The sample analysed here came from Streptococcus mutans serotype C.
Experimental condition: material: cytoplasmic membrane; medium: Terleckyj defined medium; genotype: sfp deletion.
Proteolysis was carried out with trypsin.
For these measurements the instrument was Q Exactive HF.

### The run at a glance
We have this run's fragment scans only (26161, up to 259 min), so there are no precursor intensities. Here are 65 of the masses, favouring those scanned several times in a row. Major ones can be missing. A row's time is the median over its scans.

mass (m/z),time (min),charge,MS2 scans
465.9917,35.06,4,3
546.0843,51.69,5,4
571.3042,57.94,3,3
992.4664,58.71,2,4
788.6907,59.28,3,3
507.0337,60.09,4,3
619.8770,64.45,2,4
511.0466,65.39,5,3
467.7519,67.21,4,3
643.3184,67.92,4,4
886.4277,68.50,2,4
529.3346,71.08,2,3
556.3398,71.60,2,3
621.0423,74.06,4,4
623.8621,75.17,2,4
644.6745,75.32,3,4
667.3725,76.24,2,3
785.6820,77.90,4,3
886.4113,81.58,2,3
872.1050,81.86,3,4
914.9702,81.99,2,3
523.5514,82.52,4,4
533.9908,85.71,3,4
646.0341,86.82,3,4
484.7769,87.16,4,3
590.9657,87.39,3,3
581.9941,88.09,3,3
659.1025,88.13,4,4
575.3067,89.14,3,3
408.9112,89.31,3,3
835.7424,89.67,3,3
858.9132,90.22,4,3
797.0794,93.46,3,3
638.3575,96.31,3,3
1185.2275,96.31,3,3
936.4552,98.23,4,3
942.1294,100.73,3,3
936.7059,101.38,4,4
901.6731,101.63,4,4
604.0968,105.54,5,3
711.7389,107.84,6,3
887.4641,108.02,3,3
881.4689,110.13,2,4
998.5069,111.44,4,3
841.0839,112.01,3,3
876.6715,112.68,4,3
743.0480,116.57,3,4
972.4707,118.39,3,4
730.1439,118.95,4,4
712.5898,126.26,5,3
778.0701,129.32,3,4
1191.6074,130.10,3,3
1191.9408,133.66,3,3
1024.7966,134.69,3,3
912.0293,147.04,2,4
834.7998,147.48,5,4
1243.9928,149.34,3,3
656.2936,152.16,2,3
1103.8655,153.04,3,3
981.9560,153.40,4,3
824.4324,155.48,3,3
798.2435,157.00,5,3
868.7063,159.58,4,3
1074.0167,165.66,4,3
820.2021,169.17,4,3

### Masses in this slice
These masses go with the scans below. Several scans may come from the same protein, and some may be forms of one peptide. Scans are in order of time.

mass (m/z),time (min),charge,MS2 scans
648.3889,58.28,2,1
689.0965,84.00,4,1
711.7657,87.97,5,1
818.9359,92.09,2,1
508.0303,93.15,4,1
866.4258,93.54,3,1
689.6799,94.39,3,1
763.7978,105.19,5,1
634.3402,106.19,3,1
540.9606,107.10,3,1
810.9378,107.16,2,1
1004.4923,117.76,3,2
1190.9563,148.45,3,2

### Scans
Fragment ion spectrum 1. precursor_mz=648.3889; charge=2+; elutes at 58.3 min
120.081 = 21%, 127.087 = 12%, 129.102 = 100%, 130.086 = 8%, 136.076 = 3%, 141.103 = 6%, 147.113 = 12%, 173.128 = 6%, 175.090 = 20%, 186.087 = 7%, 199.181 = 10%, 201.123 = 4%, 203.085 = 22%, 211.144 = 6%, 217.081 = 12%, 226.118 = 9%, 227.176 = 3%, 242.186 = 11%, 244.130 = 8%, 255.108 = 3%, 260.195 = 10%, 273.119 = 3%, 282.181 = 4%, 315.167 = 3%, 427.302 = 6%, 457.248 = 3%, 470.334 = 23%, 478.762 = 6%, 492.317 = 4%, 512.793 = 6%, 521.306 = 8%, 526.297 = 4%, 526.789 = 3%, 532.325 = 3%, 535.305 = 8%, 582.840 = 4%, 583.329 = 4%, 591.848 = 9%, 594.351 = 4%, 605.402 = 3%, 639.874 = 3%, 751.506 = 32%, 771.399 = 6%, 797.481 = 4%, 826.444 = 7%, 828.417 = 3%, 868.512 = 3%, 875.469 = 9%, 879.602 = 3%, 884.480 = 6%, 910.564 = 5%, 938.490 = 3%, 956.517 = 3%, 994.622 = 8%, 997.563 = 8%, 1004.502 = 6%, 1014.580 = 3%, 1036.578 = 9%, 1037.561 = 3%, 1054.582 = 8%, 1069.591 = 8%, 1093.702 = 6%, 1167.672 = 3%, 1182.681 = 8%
Interpreted peaks: 129.10 -> y1-H2O | 751.51 -> y7 | 470.33 -> y4 | 203.09 -> b2 | 175.09 -> a2 | 147.11 -> y1 | 242.19 -> y2-H2O | 260.20 -> y2 | 1036.58 -> b10 | 130.09 -> y1-NH3 | 994.62 -> y9 | 826.44 -> b8 | 1093.70 -> y10 | 282.18 -> internal PAL | 492.32 -> internal PALPL | 879.60 -> y8 | 639.87 -> precursor-NH3++ | 605.40 -> internal PALPLL
Match: AMVDKPALPLLK (prob. 99%)

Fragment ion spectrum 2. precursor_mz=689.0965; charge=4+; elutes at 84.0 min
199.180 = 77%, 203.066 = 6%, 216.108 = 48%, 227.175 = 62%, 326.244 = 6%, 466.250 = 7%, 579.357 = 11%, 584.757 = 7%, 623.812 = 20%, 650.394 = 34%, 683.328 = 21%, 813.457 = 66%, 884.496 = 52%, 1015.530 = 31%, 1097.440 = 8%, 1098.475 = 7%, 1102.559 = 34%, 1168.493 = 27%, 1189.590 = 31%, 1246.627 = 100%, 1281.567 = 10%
Interpreted peaks: 1246.63 -> y11 | 199.18 -> a2 | 813.46 -> y6 | 227.18 -> b2 | 884.50 -> y7 | 650.39 -> y5 | 1102.56 -> y9 | 1189.59 -> y10 | 1015.53 -> y8 | 623.81 -> y11++ | 579.36 -> y4 | 326.24 -> b3 | 203.07 -> internal DS
Match: ILVFGHQNPDSDAIGSSMAYAYLKR (prob. 90%)

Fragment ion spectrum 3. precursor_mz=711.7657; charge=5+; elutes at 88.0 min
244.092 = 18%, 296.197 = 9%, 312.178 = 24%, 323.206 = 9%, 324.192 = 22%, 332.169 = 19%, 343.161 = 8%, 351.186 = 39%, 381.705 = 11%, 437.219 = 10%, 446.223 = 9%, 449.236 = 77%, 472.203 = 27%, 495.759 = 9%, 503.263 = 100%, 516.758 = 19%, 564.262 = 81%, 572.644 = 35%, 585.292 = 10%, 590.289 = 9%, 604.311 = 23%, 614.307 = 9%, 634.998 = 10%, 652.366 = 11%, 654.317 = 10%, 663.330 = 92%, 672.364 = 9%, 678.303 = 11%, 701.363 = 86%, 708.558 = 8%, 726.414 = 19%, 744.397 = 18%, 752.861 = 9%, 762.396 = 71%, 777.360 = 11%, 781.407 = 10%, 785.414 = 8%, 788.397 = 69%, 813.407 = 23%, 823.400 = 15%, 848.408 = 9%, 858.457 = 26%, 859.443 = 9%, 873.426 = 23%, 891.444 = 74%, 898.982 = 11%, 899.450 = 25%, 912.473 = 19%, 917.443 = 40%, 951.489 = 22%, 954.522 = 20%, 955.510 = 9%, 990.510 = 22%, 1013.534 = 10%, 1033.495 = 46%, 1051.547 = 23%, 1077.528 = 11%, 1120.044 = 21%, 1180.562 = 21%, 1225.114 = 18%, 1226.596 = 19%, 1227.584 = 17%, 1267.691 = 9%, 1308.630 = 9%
Interpreted peaks: 663.33 -> y5 | 701.36 -> y18+++ | 564.26 -> y4 | 449.24 -> y3 | 891.44 -> y7 | 762.40 -> y6 | 1033.50 -> b9-NH3 | 572.64 -> y14+++ | 858.46 -> y14++ | 312.18 -> y2 | 873.43 -> y7-H2O | 1051.55 -> y18++ | 324.19 -> b3-NH3 | 990.51 -> y8 | 951.49 -> y16++ | 1180.56 -> b10-NH3 | 516.76 -> b9-H2O++ | 332.17 -> y5++ | 244.09 -> internal NE | 1225.11 -> b21-NH3++ | 744.40 -> y6-H2O | 381.71 -> y6++ | 652.37 -> b6-H2O | 437.22 -> y7-H2O++ | 654.32 -> b11-H2O++ | 672.36 -> y17+++ | 495.76 -> y8++ | 323.21 -> b3-H2O | 446.22 -> y7++ | 590.29 -> b10-H2O++ | 1308.63 -> b11-NH3
Match: QVILTDHNEFQQSIADIREVEVVEVVDHHR (prob. 90%)
Looks chimeric with: DLNELGVKADGNKVIFTLESPTPQMK, charge 4, m/z 711.87; its peaks: 343.16 -> b3 | 472.20 -> b4 | 503.26 -> y4 | 604.31 -> y5 | 788.40 -> y7 | 917.44 -> y8 | 1226.60 -> b12

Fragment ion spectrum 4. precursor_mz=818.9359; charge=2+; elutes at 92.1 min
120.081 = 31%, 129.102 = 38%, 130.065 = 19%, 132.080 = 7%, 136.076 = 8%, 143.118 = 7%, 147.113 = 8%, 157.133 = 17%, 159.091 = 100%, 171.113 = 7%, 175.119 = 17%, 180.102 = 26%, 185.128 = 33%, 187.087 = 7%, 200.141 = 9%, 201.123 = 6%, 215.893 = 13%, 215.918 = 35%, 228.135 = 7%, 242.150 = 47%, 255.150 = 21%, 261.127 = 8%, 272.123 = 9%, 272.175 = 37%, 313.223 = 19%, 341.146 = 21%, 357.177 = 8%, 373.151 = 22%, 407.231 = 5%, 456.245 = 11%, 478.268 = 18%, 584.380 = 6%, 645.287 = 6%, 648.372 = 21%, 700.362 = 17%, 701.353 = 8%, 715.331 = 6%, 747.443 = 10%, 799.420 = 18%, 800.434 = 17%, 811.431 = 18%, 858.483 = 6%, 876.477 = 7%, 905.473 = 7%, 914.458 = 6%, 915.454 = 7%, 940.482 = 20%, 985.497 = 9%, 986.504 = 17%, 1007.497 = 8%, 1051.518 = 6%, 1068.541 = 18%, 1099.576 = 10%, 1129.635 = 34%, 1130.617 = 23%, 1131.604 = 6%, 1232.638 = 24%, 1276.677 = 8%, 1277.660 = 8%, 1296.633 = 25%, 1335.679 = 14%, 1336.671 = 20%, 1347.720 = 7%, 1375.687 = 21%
Interpreted peaks: 242.15 -> b3 | 129.10 -> y1-H2O | 185.13 -> b2 | 1296.63 -> y11 | 648.37 -> y6 | 940.48 -> y8 | 811.43 -> y7 | 478.27 -> y4 | 1068.54 -> y9 | 157.13 -> a2 | 456.25 -> b5 | 747.44 -> y7-CH4SO | 272.12 -> internal GVD | 136.08 -> imm Y | 357.18 -> internal DLQ | 147.11 -> y1 | 228.14 -> internal AGV | 876.48 -> y8-CH4SO | 1051.52 -> y9-NH3 | 584.38 -> y6-CH4SO | 407.23 -> y3
Match: IAGVDLQEYGLAM(ox)LK (prob. 99%)

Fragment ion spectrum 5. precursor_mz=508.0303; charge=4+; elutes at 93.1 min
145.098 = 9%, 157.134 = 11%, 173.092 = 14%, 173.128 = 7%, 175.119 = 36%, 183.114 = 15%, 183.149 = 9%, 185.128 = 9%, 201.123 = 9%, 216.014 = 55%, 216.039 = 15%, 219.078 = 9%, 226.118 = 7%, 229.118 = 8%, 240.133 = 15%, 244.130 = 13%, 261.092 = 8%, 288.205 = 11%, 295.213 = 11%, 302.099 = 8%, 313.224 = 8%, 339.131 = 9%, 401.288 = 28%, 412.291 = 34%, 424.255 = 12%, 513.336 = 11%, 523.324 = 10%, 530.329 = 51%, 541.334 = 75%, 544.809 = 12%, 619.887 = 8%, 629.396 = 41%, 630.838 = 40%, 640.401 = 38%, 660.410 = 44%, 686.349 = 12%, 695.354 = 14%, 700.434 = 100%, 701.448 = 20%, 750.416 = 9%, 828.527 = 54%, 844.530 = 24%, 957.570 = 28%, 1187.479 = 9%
Interpreted peaks: 700.43 -> y6 | 541.33 -> b5 | 828.53 -> y7 | 530.33 -> y4 | 629.40 -> y5 | 630.84 -> y11++ | 640.40 -> b6 | 175.12 -> y1 | 412.29 -> b4 | 957.57 -> y8 | 401.29 -> y3 | 183.11 -> b2-NH3 | 695.35 -> y12++ | 686.35 -> y12-H2O++ | 544.81 -> y9++ | 288.21 -> y2 | 157.13 -> internal AL-CO | 513.34 -> a5 | 295.21 -> b3-H2O | 523.32 -> b5-H2O | 185.13 -> internal AL | 201.12 -> internal VE-CO | 313.22 -> b3 | 229.12 -> internal VE | 302.10 -> internal EGD | 261.09 -> internal ME
Match: KALVEVEGDMEKAVELLR (prob. 99%)

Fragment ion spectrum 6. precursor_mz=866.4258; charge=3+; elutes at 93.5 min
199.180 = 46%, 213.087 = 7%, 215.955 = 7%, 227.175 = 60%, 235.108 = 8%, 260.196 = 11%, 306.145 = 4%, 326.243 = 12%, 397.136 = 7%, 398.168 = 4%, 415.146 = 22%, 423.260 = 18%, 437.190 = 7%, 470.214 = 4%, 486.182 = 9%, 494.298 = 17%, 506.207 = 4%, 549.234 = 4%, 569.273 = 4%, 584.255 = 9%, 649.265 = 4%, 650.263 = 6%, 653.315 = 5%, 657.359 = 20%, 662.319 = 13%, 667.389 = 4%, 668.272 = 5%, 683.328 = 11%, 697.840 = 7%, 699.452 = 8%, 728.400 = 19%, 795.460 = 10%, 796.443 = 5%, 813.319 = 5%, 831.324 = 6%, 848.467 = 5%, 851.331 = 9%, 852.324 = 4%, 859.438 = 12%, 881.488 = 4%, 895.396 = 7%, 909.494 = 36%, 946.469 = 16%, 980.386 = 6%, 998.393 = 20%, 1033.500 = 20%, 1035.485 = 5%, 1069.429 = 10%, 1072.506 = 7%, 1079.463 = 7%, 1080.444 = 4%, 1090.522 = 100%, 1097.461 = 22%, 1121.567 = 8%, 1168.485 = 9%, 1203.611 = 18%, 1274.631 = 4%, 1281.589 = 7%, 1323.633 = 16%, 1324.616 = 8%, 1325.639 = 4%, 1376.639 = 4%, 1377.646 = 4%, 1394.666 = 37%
Against scan 2, the neutral mass is about 156.10 Da lighter. Recurring here: that scan's b2 and b3. Moved by the same mass: scan 2's y4 to 423.26 (y3 here), y5 to 494.30 (y4 here), y6 to 657.36 (y5 here), y7 to 728.40 (y6 here), y8 to 859.44 (y7 here).
Interpreted peaks: 1090.52 -> y10 | 227.18 -> b2 | 199.18 -> a2 | 1394.67 -> b13 | 909.49 -> b8 | 415.15 -> internal PDSD | 657.36 -> y5 | 1033.50 -> y9 | 728.40 -> y6 | 423.26 -> y3 | 1203.61 -> y11 | 494.30 -> y4 | 1323.63 -> b12 | 946.47 -> y8 | 662.32 -> b12++ | 326.24 -> b3 | 859.44 -> y7 | 260.20 -> y2 | 486.18 -> internal PDSDA | 1121.57 -> b10 | 235.11 -> internal AY | 437.19 -> internal GHQN | 697.84 -> b13++ | 1072.51 -> y10-H2O | 213.09 -> internal PD | 653.32 -> b12-H2O++ | 667.39 -> b6 | 470.21 -> internal FGHQ | 1377.65 -> b13-NH3 | 398.17 -> internal YAY | 306.15 -> internal AYA
Match: ILVFGHQNPDSDAIGSSMAYAYLK (prob. 99%)

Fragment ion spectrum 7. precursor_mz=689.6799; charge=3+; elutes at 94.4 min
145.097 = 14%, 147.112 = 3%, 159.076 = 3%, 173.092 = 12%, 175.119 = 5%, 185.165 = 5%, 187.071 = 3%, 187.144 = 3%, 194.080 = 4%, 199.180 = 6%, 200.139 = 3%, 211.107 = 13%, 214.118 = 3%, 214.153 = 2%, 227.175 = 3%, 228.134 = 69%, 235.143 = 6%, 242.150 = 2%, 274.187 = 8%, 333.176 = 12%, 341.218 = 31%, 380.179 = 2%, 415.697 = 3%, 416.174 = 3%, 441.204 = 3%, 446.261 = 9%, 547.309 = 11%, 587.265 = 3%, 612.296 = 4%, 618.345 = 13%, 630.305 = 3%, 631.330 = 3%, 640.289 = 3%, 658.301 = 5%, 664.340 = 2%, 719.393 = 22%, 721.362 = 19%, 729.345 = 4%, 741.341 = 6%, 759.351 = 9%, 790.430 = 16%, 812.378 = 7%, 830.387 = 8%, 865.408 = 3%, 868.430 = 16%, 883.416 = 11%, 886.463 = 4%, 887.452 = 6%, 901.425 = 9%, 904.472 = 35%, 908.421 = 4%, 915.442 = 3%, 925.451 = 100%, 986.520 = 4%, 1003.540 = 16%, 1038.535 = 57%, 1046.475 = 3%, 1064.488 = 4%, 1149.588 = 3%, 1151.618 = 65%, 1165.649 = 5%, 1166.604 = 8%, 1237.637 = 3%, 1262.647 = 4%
Interpreted peaks: 904.47 -> y9 | 719.39 -> y7 | 790.43 -> y8 | 1003.54 -> y10 | 145.10 -> a2 | 618.35 -> y6 | 173.09 -> b2 | 333.18 -> y3 | 547.31 -> y5 | 883.42 -> b10-H2O | 759.35 -> b8 | 446.26 -> y4 | 901.43 -> b10 | 830.39 -> b9 | 1166.60 -> y11 | 812.38 -> b9-H2O | 887.45 -> y9-NH3 | 741.34 -> b8-H2O | 612.30 -> b7-H2O | 886.46 -> y9-H2O | 986.52 -> y10-NH3 | 1064.49 -> b11 | 630.31 -> b7 | 416.17 -> b5 | 1237.64 -> y12 | 147.11 -> y1 | 1046.48 -> b11-H2O
Match: TAAGDTLEAAYVNATATIGEK (prob. 99%)
Looks chimeric with: VQLIGFGNFEVR, charge 2, m/z 689.88; its peaks: 175.12 -> y1 | 228.13 -> b2 | 274.19 -> y2 | 341.22 -> b3 | 664.34 -> y5 | 721.36 -> y6 | 868.43 -> y7 | 925.45 -> y8 | 1038.54 -> y9 | 1151.62 -> y10

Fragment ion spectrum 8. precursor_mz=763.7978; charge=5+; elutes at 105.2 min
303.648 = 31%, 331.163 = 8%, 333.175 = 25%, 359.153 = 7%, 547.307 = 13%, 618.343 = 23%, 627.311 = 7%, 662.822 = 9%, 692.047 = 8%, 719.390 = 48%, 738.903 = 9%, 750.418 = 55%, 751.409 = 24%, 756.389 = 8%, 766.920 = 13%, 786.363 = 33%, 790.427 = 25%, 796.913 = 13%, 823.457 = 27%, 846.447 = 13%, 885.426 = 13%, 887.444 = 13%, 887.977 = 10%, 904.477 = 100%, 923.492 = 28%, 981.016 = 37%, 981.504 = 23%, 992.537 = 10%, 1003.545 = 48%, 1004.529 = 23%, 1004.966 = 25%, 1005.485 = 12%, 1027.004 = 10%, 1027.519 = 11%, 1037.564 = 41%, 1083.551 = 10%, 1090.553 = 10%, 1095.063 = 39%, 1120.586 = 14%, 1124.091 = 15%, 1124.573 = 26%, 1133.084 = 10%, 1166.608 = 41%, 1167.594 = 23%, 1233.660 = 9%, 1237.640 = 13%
Relative to scan 7, the neutral mass is about 1747.93 Da heavier. Recurring here: that scan's y5, y6, y7, y8, y9, y10, y11 and y12.
Interpreted peaks: 904.48 -> y9 | 1003.55 -> y10 | 719.39 -> y7 | 1166.61 -> y11 | 1124.57 -> b23-NH3++ | 790.43 -> y8 | 333.18 -> y3 | 618.34 -> y6 | 1124.09 -> b23-H2O++ | 547.31 -> y5 | 887.44 -> y9-NH3 | 1237.64 -> y12 | 1133.08 -> b23++
Match: VIAEGKPANNEEALALKTAAGDTLEAAYVNATATIGEK (prob. 90%)

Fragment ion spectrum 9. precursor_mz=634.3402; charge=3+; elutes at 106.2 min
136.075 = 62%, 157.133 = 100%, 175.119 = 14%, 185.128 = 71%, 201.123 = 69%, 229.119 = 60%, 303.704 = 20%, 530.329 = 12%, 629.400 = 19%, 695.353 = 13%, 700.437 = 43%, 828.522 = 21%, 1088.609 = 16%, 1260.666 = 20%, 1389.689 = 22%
Compared with scan 5, this peptide measures about 128.09 Da lighter. Shared peaks include that scan's y1, y4, y5, y6, y7 and y12++. Moved by the same mass: scan 5's b3 to 185.13 (b2 here).
Interpreted peaks: 157.13 -> a2 | 185.13 -> b2 | 201.12 -> internal VE-CO | 229.12 -> internal VE | 700.44 -> y6 | 1389.69 -> y12 | 828.52 -> y7 | 1260.67 -> y11 | 629.40 -> y5 | 1088.61 -> y9 | 175.12 -> y1 | 695.35 -> y12++ | 530.33 -> y4
Match: ALVEVEGDMEKAVELLR (prob. 99%)

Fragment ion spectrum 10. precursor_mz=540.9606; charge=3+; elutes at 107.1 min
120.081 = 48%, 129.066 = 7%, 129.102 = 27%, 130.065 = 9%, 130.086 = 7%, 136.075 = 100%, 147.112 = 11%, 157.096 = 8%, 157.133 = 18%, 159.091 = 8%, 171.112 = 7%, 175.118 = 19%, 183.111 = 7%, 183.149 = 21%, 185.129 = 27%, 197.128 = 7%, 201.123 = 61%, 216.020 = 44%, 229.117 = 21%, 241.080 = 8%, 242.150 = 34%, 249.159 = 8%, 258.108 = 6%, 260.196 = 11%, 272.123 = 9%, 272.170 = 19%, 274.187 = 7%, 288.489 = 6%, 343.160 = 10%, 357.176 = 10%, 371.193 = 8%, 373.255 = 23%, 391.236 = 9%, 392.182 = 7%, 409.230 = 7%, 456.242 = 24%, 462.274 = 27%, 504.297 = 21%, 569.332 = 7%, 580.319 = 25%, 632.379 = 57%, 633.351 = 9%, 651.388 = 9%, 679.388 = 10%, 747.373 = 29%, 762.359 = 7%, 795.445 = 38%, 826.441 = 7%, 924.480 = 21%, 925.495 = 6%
Against scan 4, this peptide measures about 16.00 Da lighter. Shared peaks include scan 4's b2, b3, b5 and y1. Moved by the same mass: that scan's y3 to 391.24, y4 to 462.27, y6 to 632.38, y7 to 795.45, y8 to 924.48.
Interpreted peaks: 136.08 -> imm Y | 201.12 -> internal DL-CO | 632.38 -> y6 | 795.45 -> y7 | 242.15 -> b3 | 462.27 -> y4 | 185.13 -> b2 | 129.10 -> y1-H2O | 456.24 -> b5 | 229.12 -> internal DL | 924.48 -> y8 | 157.13 -> a2 | 147.11 -> y1 | 260.20 -> y2 | 343.16 -> internal AGVD | 679.39 -> b7-H2O | 357.18 -> internal DLQ | 391.24 -> y3 | 272.12 -> internal GVD | 157.10 -> internal GV | 371.19 -> internal LQE | 171.11 -> internal GL | 826.44 -> b8 | 569.33 -> b6 | 130.09 -> y1-NH3 | 129.07 -> internal AG | 258.11 -> internal QE
Match: IAGVDLQEYGLAMLK (prob. 99%)

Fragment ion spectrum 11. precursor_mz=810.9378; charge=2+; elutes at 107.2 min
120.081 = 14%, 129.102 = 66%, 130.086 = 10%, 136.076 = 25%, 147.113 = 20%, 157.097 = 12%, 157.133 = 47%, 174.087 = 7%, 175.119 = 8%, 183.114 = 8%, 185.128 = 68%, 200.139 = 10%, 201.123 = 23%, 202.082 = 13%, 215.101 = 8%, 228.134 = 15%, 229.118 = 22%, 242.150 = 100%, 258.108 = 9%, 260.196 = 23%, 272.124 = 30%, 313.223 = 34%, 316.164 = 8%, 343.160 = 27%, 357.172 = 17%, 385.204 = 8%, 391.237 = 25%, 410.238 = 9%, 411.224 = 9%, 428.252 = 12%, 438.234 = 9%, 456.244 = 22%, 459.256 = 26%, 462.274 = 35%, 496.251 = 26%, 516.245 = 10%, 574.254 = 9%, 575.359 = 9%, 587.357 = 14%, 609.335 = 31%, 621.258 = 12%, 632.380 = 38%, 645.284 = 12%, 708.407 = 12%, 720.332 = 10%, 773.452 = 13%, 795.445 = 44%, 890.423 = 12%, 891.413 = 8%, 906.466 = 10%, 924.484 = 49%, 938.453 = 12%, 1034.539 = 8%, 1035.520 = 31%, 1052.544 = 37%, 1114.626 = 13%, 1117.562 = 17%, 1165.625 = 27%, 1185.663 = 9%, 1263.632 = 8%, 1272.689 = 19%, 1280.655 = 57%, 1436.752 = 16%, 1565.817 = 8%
Same neutral mass as scan 10, in a different charge state and at about the same time. The peaks in common include that scan's b5, y1, y2, y3, y4, y6, y7 and y8.
Interpreted peaks: 242.15 -> b3 | 185.13 -> b2 | 129.10 -> y1-H2O | 1280.66 -> y11 | 924.48 -> y8 | 157.13 -> a2 | 795.45 -> y7 | 632.38 -> y6 | 1052.54 -> y9 | 462.27 -> y4 | 1035.52 -> y9-NH3 | 272.12 -> internal GVD | 343.16 -> internal AGVD | 1165.63 -> y10 | 136.08 -> imm Y | 391.24 -> y3 | 260.20 -> y2 | 201.12 -> internal DL-CO | 456.24 -> b5 | 229.12 -> internal DL | 147.11 -> y1 | 1436.75 -> y13 | 228.13 -> internal AGV | 157.10 -> internal GV | 428.25 -> a5 | 906.47 -> y8-H2O | 130.09 -> y1-NH3 | 258.11 -> internal QE | 438.23 -> b5-H2O | 575.36 -> y5 | 1034.54 -> y9-H2O | 1263.63 -> y11-NH3 | 215.10 -> internal VD
Match: IAGVDLQEYGLAMLK (prob. 99%)

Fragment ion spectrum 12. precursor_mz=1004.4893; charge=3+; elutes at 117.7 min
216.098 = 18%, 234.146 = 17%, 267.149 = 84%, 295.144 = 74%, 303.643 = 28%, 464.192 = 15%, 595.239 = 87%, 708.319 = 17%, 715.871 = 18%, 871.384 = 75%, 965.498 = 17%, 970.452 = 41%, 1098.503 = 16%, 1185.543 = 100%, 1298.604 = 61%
Interpreted peaks: 1185.54 -> y10 | 595.24 -> y5 | 267.15 -> a2 | 871.38 -> y7 | 295.14 -> b2 | 970.45 -> y8 | 216.10 -> internal NT | 965.50 -> b8 | 234.15 -> y2 | 708.32 -> y6 | 1098.50 -> y9 | 464.19 -> y4
Match: FFLDNTKVDQQYTLLSQVYIMDDSK (prob. 90%)

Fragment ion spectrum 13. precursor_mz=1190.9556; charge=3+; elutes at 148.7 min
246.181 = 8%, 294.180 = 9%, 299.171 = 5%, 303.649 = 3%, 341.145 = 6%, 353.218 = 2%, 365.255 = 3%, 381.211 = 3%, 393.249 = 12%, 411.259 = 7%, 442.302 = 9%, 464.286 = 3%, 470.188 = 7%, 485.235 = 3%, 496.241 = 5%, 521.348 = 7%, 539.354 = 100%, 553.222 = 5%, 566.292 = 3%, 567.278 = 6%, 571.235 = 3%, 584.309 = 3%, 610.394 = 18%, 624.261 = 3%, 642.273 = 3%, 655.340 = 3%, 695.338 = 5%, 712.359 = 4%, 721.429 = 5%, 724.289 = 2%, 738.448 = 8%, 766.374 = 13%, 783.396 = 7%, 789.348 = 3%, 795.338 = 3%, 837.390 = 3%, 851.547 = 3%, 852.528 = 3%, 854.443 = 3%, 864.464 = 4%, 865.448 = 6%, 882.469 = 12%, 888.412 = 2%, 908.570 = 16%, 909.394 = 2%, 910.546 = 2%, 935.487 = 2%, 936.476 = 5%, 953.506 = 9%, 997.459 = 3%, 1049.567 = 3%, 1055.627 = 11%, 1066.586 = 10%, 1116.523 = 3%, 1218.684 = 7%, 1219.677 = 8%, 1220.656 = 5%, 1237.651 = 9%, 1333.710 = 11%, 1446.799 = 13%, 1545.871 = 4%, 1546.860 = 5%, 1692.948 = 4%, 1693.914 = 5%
Interpreted peaks: 539.35 -> y5 | 610.39 -> y6 | 908.57 -> y9 | 1446.80 -> y13 | 766.37 -> b8-NH3 | 882.47 -> b9 | 393.25 -> internal PPVV | 1055.63 -> y10 | 1333.71 -> y12 | 1066.59 -> b11 | 1237.65 -> b13 | 294.18 -> internal PPV | 442.30 -> y4 | 953.51 -> b10 | 246.18 -> y2 | 1219.68 -> y11 isotope | 738.45 -> y7 | 1218.68 -> y11 | 470.19 -> internal PNEE | 783.40 -> b8 | 865.45 -> b9-NH3 | 341.15 -> internal PNE | 567.28 -> b6-NH3 | 496.24 -> b5-NH3 | 721.43 -> y7-NH3 | 299.17 -> b3 | 936.48 -> b10-NH3 | 695.34 -> b7-NH3 | 712.36 -> b7 | 1692.95 -> y15 | 1545.87 -> y14 | 864.46 -> b9-H2O | 584.31 -> b6 | 851.55 -> y8 | 1049.57 -> b11-NH3 | 642.27 -> internal PNEETA | 381.21 -> b4-NH3 | 571.24 -> internal PNEET | 566.29 -> b6-H2O | 935.49 -> b10-H2O
Match: QLGVDAQAVALGNPNEETAFVLDYFGIQAPPVVK (prob. 99%)

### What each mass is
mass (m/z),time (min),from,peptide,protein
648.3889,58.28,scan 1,AMVDKPALPLLK,tsf
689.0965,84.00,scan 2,ILVFGHQNPDSDAIGSSMAYAYLKR,ppaC
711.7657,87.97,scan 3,QVILTDHNEFQQSIADIREVEVVEVVDHHR,ppaC
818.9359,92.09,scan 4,IAGVDLQEYGLAM(ox)LK,ppaC
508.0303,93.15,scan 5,KALVEVEGDMEKAVELLR,a variant or close relative of tsf
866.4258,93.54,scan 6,ILVFGHQNPDSDAIGSSMAYAYLK,ppaC
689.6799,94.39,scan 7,TAAGDTLEAAYVNATATIGEK,tsf
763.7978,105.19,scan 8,VIAEGKPANNEEALALKTAAGDTLEAAYVNATATIGEK,tsf
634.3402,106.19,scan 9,ALVEVEGDMEKAVELLR,a variant or close relative of tsf
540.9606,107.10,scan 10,IAGVDLQEYGLAMLK,ppaC
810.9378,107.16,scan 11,IAGVDLQEYGLAMLK,ppaC
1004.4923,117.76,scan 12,FFLDNTKVDQQYTLLSQVYIMDDSK,tsf
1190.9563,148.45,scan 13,QLGVDAQAVALGNPNEETAFVLDYFGIQAPPVVK,ppaC

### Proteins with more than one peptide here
- Scans 1, 5, 7, 8, 9 and 12: 6 peptides of Elongation factor Ts (tsf, Q8DS12) or of its close relatives.
- Scans 2, 3, 4, 6, 10, 11 and 13: 5 peptides of Probable manganese-dependent inorganic pyrophosphatase (ppaC, O68579). These scans cover residues 4-62, 71-100 and 173-187 of its 310 residues.